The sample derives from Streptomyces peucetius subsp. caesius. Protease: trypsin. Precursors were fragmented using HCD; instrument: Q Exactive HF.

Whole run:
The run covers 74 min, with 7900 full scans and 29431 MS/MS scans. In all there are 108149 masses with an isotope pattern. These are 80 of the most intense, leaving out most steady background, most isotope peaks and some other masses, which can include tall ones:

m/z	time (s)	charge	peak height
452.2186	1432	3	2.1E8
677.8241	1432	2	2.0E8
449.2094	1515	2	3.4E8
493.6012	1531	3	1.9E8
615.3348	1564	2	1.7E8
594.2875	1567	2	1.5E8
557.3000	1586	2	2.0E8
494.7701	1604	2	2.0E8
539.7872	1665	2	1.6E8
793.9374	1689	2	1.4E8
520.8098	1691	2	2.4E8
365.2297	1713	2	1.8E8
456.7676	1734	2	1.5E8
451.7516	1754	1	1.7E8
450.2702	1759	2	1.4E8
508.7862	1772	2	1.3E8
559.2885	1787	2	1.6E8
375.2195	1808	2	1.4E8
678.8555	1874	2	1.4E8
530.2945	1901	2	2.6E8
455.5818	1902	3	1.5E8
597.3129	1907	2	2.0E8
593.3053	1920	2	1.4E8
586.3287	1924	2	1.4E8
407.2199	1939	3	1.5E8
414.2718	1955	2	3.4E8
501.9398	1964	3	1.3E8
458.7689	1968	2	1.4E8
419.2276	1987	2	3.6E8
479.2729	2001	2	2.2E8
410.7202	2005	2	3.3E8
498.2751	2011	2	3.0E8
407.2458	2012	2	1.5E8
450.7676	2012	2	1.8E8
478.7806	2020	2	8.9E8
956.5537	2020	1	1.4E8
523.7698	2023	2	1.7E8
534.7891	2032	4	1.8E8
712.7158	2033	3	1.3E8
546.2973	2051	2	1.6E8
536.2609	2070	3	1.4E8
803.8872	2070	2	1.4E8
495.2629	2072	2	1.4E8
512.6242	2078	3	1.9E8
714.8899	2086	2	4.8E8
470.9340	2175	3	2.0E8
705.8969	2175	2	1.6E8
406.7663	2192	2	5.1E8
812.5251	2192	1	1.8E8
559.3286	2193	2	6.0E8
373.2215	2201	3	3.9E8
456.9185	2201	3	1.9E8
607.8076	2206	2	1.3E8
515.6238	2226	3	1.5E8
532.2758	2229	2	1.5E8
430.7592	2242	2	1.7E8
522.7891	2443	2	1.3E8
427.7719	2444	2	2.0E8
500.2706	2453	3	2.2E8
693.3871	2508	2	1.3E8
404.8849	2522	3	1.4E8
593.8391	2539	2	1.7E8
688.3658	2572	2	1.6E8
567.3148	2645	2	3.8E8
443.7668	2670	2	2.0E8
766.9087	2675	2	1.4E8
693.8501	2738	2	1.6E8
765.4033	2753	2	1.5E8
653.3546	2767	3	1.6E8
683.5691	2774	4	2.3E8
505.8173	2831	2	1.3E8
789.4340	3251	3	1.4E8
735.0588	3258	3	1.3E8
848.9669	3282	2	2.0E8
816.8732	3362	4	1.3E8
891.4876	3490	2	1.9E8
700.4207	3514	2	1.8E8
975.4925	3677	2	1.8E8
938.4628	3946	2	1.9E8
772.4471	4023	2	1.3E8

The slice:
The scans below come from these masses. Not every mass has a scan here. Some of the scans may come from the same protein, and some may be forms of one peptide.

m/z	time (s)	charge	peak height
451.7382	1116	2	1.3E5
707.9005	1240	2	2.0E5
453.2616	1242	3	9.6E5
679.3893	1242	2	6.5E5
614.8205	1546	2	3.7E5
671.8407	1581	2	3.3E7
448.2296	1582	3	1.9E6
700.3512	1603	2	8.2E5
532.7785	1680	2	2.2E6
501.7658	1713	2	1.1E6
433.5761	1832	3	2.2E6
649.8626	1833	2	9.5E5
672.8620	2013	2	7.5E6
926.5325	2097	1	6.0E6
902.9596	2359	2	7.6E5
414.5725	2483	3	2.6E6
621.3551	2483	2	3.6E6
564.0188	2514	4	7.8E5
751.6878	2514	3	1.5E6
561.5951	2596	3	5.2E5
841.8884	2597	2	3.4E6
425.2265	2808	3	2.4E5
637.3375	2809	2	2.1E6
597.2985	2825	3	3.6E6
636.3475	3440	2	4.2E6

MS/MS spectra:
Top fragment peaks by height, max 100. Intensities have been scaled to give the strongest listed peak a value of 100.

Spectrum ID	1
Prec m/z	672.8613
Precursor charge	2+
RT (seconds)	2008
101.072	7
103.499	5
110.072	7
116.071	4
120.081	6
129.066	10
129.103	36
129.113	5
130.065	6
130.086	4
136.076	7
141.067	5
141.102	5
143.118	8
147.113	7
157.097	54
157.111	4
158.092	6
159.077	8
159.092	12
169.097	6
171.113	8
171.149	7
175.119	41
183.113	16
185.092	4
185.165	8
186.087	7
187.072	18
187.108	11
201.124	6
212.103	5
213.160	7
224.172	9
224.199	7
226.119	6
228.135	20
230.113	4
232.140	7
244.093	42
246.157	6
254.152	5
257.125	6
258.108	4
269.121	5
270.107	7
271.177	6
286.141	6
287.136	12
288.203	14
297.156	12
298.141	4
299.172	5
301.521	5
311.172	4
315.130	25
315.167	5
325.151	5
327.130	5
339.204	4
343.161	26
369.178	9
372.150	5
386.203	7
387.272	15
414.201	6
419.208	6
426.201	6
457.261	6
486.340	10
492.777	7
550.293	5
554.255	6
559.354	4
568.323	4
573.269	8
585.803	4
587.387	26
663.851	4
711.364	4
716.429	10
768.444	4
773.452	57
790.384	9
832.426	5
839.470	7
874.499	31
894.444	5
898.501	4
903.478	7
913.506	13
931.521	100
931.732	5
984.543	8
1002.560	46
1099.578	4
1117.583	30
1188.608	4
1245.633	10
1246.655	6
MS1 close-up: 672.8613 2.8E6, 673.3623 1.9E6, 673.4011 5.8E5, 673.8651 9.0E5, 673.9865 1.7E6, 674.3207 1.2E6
Assignments:
931.521  y9
773.452  y7
157.097  b2
1002.560  y10
244.093  GAD internal
175.119  y1
129.103  a2
874.499  y8
1117.583  y11
343.161  b4
587.387  y5
315.130  GADA internal
228.135  b3
187.072  AD internal
183.113  TV-H2O internal
387.272  y3
288.203  y2
913.506  y9-H2O
287.136  AGTG internal
1245.633  y13
716.429  y6
129.066  GA internal
486.340  y4
159.077  GT internal
185.165  VL-CO internal
984.543  y10-H2O
386.203  a5
101.072  GA-CO internal
492.777  y10-H2O²⁺
213.160  VL internal
201.124  TV internal
158.092  y1-NH3
271.177  y2-NH3
554.255  b7-H2O
457.261  y9-H2O²⁺
414.201  b5
325.151  b4-H2O
315.167  a4
141.067  GT-H2O internal
550.293  y11-H2O²⁺
212.103  AGT-H2O internal
129.113  imm R
663.851  parent-H2O²⁺
1099.578  y11-H2O
230.113  AGT internal
258.108  ADA internal
Possible sequences:
1. VGADAGTGETVVLR [99%]

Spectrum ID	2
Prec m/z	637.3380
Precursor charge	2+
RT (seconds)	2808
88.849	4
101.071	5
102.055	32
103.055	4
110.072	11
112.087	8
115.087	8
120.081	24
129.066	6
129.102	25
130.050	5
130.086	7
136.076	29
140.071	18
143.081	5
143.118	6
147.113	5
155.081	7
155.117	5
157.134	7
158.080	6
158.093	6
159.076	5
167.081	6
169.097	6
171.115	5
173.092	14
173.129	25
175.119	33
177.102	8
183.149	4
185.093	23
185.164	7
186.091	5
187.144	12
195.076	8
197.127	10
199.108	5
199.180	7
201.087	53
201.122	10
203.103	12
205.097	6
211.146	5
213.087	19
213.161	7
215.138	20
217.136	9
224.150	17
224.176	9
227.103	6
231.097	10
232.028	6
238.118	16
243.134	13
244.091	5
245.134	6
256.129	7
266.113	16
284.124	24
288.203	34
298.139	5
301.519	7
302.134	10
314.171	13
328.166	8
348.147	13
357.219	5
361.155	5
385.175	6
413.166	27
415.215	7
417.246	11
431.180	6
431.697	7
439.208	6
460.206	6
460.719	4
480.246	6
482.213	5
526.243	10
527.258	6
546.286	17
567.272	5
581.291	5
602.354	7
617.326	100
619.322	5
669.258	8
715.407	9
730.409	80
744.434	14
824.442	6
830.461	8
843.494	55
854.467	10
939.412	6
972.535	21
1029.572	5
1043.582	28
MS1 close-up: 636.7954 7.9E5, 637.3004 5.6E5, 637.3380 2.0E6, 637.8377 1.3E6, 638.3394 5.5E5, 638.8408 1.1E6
Assignments:
617.326  y5
730.409  y6
843.494  y7
201.087  AE internal
288.203  y2
175.119  y1
102.055  a1
1043.582  y9
413.166  b4-H2O
284.124  b3-H2O
972.535  y8
215.138  EL-CO internal
213.087  b2-H2O
546.286  y4
173.092  TA internal
243.134  EL internal
314.171  AEL internal
203.103  a2
417.246  y3
231.097  b2
302.134  b3
112.087  imm R-NH3
415.215  TAEL internal
155.081  TA-H2O internal
158.093  y1-NH3
431.180  b4
Possible sequences:
1. ETAELIAEELR [99%]

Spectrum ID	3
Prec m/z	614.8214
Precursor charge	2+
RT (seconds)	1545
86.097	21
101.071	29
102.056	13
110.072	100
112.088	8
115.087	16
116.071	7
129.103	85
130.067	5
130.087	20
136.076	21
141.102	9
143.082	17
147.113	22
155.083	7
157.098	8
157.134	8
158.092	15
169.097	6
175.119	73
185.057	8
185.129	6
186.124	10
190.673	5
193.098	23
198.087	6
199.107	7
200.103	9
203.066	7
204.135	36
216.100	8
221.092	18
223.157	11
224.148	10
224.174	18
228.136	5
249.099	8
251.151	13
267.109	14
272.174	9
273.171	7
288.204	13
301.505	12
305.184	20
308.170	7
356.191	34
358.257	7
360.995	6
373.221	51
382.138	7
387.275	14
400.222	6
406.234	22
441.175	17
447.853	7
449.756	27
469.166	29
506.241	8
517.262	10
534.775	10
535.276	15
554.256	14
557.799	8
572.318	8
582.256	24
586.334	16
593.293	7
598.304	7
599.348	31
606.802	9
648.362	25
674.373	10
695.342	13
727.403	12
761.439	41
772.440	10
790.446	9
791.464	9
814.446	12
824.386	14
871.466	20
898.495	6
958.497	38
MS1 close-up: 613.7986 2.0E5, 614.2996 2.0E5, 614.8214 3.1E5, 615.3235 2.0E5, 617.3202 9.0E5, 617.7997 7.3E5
Assignments:
175.119  y1
958.497  y10
599.348  y5
101.071  imm Q
86.097  imm L/I
871.466  y9
143.082  b2
115.087  a2
535.276  y11-NH3²⁺
158.092  y1-NH3
387.275  y3
288.204  y2
814.446  y8
727.403  y7
534.775  y11-H2O²⁺
112.088  imm R-NH3
216.100  SGA internal
198.087  SGA-H2O internal
Possible sequences:
1. AAQSGSGAPDVIR [99%]

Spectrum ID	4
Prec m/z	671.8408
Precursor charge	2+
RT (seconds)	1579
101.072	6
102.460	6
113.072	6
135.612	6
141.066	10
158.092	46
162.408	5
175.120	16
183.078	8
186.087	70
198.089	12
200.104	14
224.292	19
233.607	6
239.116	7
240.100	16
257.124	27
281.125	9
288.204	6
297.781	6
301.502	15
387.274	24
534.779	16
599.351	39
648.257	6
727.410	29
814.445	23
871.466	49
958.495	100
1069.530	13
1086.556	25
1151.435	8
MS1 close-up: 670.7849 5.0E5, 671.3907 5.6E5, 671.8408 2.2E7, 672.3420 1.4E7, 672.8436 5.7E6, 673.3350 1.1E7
Relative to scan 3, the neutral mass is about 114.04 Da heavier. Shared peaks include that scan's y1, y2, y3, y5, y7, y8, y9 and y10. Moved by the same mass: that scan's b2 to 257.124 (b3 here).
Assignments:
958.495  y10
186.087  b2
871.466  y9
158.092  a2
599.351  y5
727.410  y7
257.124  b3
1086.556  y11
387.274  y3
814.445  y8
240.100  b3-NH3
534.779  y11-H2O²⁺
175.120  y1
200.104  AQ internal
1069.530  y11-NH3
239.116  b3-H2O
288.204  y2
101.072  imm Q
Possible sequences:
1. NAAQSGSGAPDVIR [99%]

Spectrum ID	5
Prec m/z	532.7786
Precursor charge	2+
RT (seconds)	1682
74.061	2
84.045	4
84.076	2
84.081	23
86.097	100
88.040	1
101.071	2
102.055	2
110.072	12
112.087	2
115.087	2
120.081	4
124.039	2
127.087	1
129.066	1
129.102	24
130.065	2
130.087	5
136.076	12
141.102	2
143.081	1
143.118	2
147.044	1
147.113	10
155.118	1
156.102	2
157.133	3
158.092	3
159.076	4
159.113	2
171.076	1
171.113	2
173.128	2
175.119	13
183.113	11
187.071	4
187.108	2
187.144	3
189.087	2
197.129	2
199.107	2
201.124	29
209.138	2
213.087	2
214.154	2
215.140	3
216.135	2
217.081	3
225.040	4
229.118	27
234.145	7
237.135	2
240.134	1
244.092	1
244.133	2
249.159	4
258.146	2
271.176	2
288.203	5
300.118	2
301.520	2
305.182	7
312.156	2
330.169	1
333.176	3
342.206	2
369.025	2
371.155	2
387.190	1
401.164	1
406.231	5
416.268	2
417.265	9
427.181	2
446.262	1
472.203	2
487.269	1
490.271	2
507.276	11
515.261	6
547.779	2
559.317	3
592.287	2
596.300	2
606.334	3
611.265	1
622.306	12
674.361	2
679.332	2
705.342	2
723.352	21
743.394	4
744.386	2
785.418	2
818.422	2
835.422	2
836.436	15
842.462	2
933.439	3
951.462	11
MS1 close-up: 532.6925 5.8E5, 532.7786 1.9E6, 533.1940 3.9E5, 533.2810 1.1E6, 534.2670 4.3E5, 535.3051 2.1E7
Assignments:
86.097  imm L/I
201.124  a2
229.118  b2
129.102  y1-H2O
84.081  imm K-NH3
723.352  y7
836.436  y8
622.306  y6
507.276  y5
951.462  y9
147.113  y1
234.145  y2
305.182  y3
130.087  y1-NH3
406.231  y4
159.076  AS internal
217.081  TD internal
215.140  LT internal
187.144  LT-CO internal
705.342  y7-H2O
189.087  TD-CO internal
342.206  b3
216.135  y2-H2O
197.129  LT-H2O internal
818.422  y8-H2O
74.061  imm T
88.040  imm D
Possible sequences:
1. IDLTDTTASK [99%]

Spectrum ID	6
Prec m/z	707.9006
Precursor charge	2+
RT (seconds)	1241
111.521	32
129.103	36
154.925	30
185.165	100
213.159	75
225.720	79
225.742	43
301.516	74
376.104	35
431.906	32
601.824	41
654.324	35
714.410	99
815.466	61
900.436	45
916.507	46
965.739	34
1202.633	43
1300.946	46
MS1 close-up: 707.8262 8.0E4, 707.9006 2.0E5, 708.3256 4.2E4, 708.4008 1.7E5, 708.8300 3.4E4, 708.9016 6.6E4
Assignments:
185.165  a2
714.410  y6
213.159  b2
815.466  y7
916.507  y8
1202.633  y11
601.824  y11²⁺
129.103  y1-H2O
Possible sequences:
1. VLTGQTTPEK(+57.02)GVK [30%]
2. VLTGQTTPE(+57.02)KGVK [5%]
3. another sequence or form [65%]

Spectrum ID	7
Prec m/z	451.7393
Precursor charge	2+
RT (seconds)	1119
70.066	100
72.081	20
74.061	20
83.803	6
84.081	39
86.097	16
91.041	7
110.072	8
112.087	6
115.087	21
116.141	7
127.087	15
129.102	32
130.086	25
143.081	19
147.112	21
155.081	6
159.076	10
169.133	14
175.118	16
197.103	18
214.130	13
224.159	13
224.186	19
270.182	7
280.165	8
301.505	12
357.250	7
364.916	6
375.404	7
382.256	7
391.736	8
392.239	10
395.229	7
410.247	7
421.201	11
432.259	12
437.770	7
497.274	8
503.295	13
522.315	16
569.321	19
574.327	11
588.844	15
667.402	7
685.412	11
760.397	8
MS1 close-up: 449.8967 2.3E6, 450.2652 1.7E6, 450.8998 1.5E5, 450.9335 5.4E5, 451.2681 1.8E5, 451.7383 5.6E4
Assignments:
115.087  a2
72.081  imm V
143.081  b2
175.118  y1
503.295  y5
432.259  y4
574.327  y6
760.397  y8
112.087  imm R-NH3
Possible sequences:
1. AAADAAASVR [90%]

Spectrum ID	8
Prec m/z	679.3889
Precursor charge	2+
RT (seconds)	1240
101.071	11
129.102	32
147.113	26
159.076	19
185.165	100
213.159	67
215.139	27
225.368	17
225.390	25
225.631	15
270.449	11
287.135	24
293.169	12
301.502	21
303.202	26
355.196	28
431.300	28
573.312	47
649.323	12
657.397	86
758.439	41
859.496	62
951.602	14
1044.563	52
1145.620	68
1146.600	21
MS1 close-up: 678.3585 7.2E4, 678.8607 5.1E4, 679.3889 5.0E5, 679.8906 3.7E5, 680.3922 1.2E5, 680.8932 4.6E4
Assignments:
185.165  a2
657.397  y6
1145.620  y11
213.159  b2
859.496  y8
1044.563  y10
573.312  y11²⁺
758.439  y7
129.102  y1-H2O
355.196  PEK internal
431.300  y4
215.139  LT internal
147.113  y1
303.202  y3
287.135  TGQ internal
159.076  TG internal
101.071  imm Q
Possible sequences:
1. VLTGQTTPEKGVK [99%]

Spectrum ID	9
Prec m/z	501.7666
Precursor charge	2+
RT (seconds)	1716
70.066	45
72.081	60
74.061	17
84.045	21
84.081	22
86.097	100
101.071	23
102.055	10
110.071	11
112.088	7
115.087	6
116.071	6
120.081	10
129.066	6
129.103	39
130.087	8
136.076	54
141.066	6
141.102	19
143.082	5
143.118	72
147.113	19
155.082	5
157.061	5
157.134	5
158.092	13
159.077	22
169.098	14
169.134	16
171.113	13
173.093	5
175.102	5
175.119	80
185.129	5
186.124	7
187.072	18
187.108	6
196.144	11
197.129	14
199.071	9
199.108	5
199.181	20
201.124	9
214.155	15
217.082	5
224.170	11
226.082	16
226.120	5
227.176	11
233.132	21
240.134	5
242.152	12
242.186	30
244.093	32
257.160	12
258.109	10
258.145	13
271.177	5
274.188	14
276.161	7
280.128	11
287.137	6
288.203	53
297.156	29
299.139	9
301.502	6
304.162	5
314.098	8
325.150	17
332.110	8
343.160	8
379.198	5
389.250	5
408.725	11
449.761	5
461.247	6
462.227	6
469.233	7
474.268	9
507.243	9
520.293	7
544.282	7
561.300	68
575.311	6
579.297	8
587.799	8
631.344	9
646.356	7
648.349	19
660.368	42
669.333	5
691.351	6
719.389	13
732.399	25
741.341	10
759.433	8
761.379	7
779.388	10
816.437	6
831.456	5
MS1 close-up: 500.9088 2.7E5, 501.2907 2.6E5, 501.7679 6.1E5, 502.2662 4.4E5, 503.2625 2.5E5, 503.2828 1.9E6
Assignments:
175.119  y1
561.300  y5
72.081  imm V
660.368  y6
244.093  b2
84.045  imm E-H2O
325.150  b3-H2O
226.082  b2-H2O
158.092  y1-NH3
258.145  VSA internal
102.055  a1
474.268  y4
343.160  b3
759.433  y7
112.088  imm R-NH3
287.137  y2-NH3
240.134  VSA-H2O internal
304.162  y2
Possible sequences:
1. ENVVSAVER [90%]

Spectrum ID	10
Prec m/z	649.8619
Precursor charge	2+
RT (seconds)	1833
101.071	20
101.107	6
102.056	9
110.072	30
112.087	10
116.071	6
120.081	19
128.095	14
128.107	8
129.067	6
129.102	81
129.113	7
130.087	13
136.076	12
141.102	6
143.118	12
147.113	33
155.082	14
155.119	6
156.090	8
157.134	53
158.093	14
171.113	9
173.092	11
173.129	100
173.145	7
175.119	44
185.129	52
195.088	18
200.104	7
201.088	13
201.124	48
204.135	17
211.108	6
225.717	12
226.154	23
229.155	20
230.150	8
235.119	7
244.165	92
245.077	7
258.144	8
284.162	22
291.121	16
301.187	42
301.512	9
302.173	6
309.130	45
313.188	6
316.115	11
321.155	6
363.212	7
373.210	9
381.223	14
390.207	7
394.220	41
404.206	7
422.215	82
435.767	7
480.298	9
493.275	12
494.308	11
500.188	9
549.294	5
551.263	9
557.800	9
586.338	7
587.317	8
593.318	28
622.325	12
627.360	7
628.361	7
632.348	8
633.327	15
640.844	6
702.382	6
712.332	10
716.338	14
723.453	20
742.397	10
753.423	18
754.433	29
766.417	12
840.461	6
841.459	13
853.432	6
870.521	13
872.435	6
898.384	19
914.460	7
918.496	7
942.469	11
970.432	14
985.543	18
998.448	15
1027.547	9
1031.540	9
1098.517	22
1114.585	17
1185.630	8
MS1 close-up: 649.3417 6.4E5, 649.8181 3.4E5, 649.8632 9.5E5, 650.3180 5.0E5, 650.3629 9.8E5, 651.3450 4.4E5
Assignments:
244.165  y2
129.102  y1-H2O
157.134  a2
185.129  b2
147.113  y1
110.072  imm H
593.318  y10²⁺
226.154  y2-H2O
723.453  y6
120.081  imm F
985.543  y8
1114.585  y9
381.223  y3
130.087  y1-NH3
870.521  y7
493.275  y8²⁺
494.308  y4
316.115  AED internal
557.800  y9²⁺
102.056  imm E
1185.630  y10
918.496  b8
363.212  y3-H2O
435.767  y7²⁺
101.107  imm K
549.294  y9-NH3²⁺
Possible sequences:
1. IAEDFTKLHPK [99%]

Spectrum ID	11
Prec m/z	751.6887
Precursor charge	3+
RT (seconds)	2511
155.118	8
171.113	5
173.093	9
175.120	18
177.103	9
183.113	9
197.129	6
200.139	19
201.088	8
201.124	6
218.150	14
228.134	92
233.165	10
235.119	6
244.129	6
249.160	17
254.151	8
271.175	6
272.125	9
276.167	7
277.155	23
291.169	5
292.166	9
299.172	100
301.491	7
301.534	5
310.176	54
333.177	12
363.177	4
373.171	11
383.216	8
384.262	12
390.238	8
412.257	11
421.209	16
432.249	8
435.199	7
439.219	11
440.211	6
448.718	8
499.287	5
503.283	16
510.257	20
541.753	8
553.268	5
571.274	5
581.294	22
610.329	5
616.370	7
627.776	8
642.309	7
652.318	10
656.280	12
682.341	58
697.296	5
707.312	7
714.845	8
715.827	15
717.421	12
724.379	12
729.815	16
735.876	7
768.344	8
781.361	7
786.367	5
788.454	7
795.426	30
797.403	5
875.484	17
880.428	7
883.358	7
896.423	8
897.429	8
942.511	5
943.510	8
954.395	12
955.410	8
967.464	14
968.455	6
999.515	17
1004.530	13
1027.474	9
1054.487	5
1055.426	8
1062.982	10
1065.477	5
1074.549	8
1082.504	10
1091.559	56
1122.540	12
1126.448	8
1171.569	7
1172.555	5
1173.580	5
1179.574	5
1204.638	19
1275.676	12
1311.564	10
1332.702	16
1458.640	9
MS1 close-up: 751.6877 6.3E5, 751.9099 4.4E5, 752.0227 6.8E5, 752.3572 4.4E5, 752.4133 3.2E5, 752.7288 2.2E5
Assignments:
682.341  y6
310.176  y2
795.426  y7
581.294  y5
510.257  y4
200.139  b2
999.515  y9
421.209  y3-H2O
729.815  b13²⁺
967.464  b8
656.280  b12²⁺
373.171  TAAE internal
439.219  y3
1062.982  y19²⁺
1311.564  b12
1082.504  b9
183.113  b2-NH3
272.125  AAE internal
292.166  y2-H2O
1458.640  b13
1027.474  y18²⁺
448.718  b7²⁺
897.429  b7 isotope
541.753  b9²⁺
627.776  b11²⁺
896.423  b7
1171.569  y11
435.199  DRY internal
244.129  TAA internal
440.211  b7-NH3²⁺
942.511  y8
1065.477  b9-NH3
786.367  b14²⁺
Possible sequences:
1. KAFDRYDADGDGFITAAEYK [99%]

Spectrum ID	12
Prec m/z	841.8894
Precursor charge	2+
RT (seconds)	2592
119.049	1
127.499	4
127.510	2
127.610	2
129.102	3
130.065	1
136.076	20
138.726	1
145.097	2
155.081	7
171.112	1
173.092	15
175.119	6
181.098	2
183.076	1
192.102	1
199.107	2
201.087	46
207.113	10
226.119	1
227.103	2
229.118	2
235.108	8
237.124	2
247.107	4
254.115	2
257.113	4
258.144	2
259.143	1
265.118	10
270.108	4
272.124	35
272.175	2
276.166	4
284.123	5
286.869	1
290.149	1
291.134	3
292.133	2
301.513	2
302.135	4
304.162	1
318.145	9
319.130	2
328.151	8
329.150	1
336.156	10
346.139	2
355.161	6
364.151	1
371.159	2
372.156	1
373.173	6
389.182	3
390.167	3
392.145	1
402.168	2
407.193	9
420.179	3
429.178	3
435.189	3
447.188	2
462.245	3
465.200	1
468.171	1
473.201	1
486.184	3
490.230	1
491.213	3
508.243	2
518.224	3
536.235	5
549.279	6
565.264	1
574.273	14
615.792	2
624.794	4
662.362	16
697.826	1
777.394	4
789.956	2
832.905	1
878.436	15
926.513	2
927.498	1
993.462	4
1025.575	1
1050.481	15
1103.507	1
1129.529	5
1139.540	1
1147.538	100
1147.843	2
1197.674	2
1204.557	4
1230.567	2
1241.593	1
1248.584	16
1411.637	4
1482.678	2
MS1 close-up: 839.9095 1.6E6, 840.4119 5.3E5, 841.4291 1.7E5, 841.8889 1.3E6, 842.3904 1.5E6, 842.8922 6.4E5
Assignments:
1147.538  y10
201.087  b2
272.124  b3
136.076  imm Y
662.362  y5
1248.584  y11
878.436  y7
1050.481  y9
173.092  a2
574.273  y10²⁺
265.118  YT internal
336.156  AYT internal
207.113  AY-CO internal
318.145  AYT-H2O internal
407.193  a4
235.108  AY internal
155.081  PG internal
549.279  y4
175.119  y1
536.235  b5
1129.529  y10-H2O
624.794  y11²⁺
777.394  y6
270.108  PGD internal
993.462  y8
1411.637  y12
247.107  YT-H2O internal
276.166  y2
518.224  b5-H2O
435.189  b4
486.184  PGDTD internal
462.245  y3
237.124  YT-CO internal
615.792  y11-H2O²⁺
508.243  a5
371.159  TPGD internal
1482.678  y13
346.139  EAY-H2O internal
181.098  TP-H2O internal
229.118  DL internal
254.115  b3-H2O
1230.567  y11-H2O
199.107  TP internal
171.112  TP-CO internal
565.264  y10-H2O²⁺
465.200  EAYT internal
364.151  EAY internal
259.143  y2-NH3
183.076  b2-H2O
Possible sequences:
1. AEAYTPGDTDLSWTR [99%]

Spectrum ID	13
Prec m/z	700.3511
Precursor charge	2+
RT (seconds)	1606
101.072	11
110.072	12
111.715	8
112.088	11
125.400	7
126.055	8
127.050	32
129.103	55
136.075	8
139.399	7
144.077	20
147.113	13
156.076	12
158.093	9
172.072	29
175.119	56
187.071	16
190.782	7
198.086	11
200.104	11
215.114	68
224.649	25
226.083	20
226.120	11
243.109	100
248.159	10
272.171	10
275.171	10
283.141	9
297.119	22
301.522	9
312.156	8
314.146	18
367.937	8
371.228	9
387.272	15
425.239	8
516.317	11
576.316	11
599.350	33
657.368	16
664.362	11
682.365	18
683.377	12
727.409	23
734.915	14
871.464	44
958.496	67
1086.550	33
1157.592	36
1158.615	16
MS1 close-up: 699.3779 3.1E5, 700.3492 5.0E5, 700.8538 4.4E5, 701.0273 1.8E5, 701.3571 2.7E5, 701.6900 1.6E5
Relative to scan 4, the neutral mass is about 57.02 Da heavier. The peaks in common include that scan's y1, y3, y5, y7, y9, y10 and y11. Moved by the same mass: that scan's b2 to 243.109, b3 to 314.146.
Assignments:
243.109  b2
215.114  a2
958.496  y10
175.119  y1
871.464  y9
1157.592  y12
599.350  y5
1086.550  y11
172.072  b1
727.409  y7
297.119  b3-NH3
144.077  a1
226.083  b2-NH3
314.146  b3
387.272  y3
226.120  GAP internal
112.088  imm R-NH3
200.104  AQ internal
101.072  imm Q
158.093  y1-NH3
312.156  PDV internal
425.239  PDVI internal
Possible sequences:
1. (+57.02)-NAAQSGSGAPDVIR [70%]
2. another sequence or form [30%]

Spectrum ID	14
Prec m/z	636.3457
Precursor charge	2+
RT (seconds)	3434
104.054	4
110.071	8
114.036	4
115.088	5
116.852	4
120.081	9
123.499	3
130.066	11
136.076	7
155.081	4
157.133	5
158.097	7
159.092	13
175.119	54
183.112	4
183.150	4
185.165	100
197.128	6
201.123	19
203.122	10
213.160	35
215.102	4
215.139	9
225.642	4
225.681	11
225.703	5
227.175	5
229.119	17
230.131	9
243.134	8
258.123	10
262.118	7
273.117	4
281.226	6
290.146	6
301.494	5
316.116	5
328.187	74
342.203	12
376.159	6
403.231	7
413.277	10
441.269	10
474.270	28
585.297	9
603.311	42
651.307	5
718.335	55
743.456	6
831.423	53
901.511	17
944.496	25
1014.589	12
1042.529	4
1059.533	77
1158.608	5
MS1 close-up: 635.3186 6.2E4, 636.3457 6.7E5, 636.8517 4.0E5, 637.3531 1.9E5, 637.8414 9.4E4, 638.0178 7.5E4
Assignments:
185.165  a2
1059.533  y9
328.187  b3
718.335  y6
175.119  y1
831.423  y7
603.311  y5
213.160  b2
474.270  y4
201.123  DL-CO internal
229.119  DL internal
342.203  DLL internal
441.269  b4
413.277  a4
585.297  y5-H2O
403.231  y3
290.146  y2
316.116  DEA internal
1158.608  y10
227.175  LL internal
273.117  y2-NH3
215.102  VD internal
Possible sequences:
1. LVDLLDEAIDR [99%]

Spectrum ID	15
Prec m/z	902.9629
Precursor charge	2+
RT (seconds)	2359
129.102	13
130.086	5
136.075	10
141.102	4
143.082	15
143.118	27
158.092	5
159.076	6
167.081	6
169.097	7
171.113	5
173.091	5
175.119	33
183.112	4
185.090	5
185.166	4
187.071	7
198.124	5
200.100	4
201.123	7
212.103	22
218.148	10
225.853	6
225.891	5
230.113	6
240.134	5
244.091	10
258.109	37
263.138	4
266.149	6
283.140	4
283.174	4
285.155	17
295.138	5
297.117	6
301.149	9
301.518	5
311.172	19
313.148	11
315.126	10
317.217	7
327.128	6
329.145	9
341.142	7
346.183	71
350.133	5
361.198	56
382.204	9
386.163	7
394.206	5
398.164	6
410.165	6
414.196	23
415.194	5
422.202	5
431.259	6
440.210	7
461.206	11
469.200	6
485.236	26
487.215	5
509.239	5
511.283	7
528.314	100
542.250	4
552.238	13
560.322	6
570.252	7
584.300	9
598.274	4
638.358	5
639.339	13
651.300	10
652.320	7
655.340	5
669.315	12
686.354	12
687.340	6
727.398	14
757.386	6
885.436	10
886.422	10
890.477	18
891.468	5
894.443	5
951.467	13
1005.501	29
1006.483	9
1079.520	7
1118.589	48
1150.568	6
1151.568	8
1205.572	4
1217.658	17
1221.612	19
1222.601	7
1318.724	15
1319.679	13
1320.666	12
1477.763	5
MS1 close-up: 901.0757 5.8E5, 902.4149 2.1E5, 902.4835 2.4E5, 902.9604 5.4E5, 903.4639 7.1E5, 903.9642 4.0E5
Assignments:
528.314  y5
1118.589  y10
258.109  b3
1005.501  y9
311.172  PNV internal
890.477  y8
285.155  NVA internal
1217.658  y11
1318.724  y12
143.082  b2
727.398  y7
129.102  y1-H2O
639.339  y6-NH3
669.315  b8-H2O
218.148  y2
244.091  DAG internal
136.075  imm Y
301.149  a4
329.145  b4
570.252  b7-H2O
386.163  b5
317.217  y3
511.283  y5-NH3
201.123  y2-NH3
469.200  b6-H2O
230.113  a3
687.340  b8
431.259  y4
894.443  parent-NH3²⁺
130.086  y1-NH3
487.215  b6
350.133  DYA internal
Possible sequences:
1. AADAGTTVIDYAQPNVAK [99%]

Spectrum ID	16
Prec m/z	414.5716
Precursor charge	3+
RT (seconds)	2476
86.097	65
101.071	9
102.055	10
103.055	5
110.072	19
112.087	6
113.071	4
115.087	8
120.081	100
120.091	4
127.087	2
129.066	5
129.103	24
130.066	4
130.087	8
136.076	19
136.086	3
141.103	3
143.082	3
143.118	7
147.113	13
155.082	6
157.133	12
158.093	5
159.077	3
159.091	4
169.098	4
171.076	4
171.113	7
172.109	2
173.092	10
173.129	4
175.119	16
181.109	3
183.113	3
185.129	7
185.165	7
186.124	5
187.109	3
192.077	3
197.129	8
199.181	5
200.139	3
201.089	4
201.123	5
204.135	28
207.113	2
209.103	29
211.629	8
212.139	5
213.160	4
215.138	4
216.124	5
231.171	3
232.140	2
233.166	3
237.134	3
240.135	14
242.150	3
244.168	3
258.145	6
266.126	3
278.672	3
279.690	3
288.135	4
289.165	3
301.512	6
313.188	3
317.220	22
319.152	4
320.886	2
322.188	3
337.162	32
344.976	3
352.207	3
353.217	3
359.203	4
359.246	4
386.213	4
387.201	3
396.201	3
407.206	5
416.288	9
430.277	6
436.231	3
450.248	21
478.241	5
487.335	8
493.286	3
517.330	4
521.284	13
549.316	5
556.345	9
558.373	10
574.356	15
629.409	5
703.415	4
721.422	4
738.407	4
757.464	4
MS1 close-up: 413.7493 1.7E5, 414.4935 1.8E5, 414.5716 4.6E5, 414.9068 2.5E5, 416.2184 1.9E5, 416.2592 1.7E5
Assignments:
120.081  imm F
86.097  imm L/I
337.162  b3
209.103  b2
204.135  y2
129.103  y1-H2O
317.220  y3
450.248  b4
110.072  imm H
574.356  y6
240.135  GTV-H2O internal
147.113  y1
521.284  b5
157.133  LA-CO internal
416.288  y4
101.071  imm Q
556.345  y6-H2O
130.087  y1-NH3
143.118  LG-CO internal
185.165  VL-CO internal
185.129  LA internal
171.113  LG internal
258.145  GTV internal
186.124  y2-H2O
201.123  TV internal
517.330  y5
213.160  VL internal
173.129  TV-CO internal
721.422  y7
703.415  y7-H2O
319.152  b3-H2O
242.150  QL internal
313.188  QLA internal
181.109  a2
266.126  HQ internal
493.286  a5
187.109  y2-NH3
352.207  y7-H2O²⁺
159.077  GT internal
183.113  TV-H2O internal
278.672  y6-H2O²⁺
Possible sequences:
1. AHQLAFGTVLGK [99%]

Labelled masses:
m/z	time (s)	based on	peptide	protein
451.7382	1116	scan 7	AAADAAASVR	-
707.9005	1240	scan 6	VLTGQTTPEK(+57.02)GVK (only a guess)	Extracellular solute-binding protein (A0ABY6IGM8), if the peptide is right
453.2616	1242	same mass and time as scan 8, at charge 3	VLTGQTTPEKGVK	Extracellular solute-binding protein (A0ABY6IGM8)
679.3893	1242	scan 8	VLTGQTTPEKGVK	Extracellular solute-binding protein (A0ABY6IGM8)
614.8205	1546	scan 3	AAQSGSGAPDVIR	Extracellular solute-binding protein (A0ABY6IGM8)
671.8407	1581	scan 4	NAAQSGSGAPDVIR	Extracellular solute-binding protein (A0ABY6IGM8)
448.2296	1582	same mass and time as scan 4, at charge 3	NAAQSGSGAPDVIR	Extracellular solute-binding protein (A0ABY6IGM8)
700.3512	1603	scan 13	(+57.02)-NAAQSGSGAPDVIR (uncertain)	Extracellular solute-binding protein (A0ABY6IGM8), if the peptide is right
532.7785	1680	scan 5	IDLTDTTASK	opcA
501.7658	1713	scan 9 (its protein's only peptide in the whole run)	ENVVSAVER	Asp23/Gls24 family envelope stress response protein (A0ABY6I362) (rests on one peptide)
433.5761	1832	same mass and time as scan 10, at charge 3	IAEDFTKLHPK	Extracellular solute-binding protein (A0ABY6IGM8)
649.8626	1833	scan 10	IAEDFTKLHPK	Extracellular solute-binding protein (A0ABY6IGM8)
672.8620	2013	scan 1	VGADAGTGETVVLR	opcA
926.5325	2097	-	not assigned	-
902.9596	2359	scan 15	AADAGTTVIDYAQPNVAK	argS
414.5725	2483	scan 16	AHQLAFGTVLGK	argS
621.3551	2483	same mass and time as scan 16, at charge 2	AHQLAFGTVLGK	argS
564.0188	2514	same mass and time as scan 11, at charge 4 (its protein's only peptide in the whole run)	KAFDRYDADGDGFITAAEYK	EF-hand domain-containing protein (A0ABY6IF22) (rests on one peptide)
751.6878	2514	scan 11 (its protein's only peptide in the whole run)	KAFDRYDADGDGFITAAEYK	EF-hand domain-containing protein (A0ABY6IF22) (rests on one peptide)
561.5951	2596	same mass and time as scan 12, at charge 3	AEAYTPGDTDLSWTR	opcA
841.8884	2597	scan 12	AEAYTPGDTDLSWTR	opcA
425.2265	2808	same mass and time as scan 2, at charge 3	ETAELIAEELR	opcA
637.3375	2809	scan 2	ETAELIAEELR	opcA
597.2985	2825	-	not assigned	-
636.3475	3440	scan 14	LVDLLDEAIDR	argS

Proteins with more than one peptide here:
- Scans 1, 2, 5 and 12: 4 peptides of Glucose-6-phosphate dehydrogenase assembly protein OpcA (opcA, A0ABY6I6A0). These scans cover residues 3-12, 87-100, 165-179 and 277-287 of its 354 residues.
- Scans 3, 4, 8 and 10: 4 peptides of Extracellular solute-binding protein (OGH68_28780, A0ABY6IGM8). These scans cover residues 58-68, 87-100 and 397-409 of its 423 residues. Scans 6 and 13 may belong here too.
- Scans 14, 15 and 16: 3 peptides of Arginine--tRNA ligase (argS, A0ABY6ID67). These scans cover residues 122-139, 388-399 and 414-424 of its 602 residues.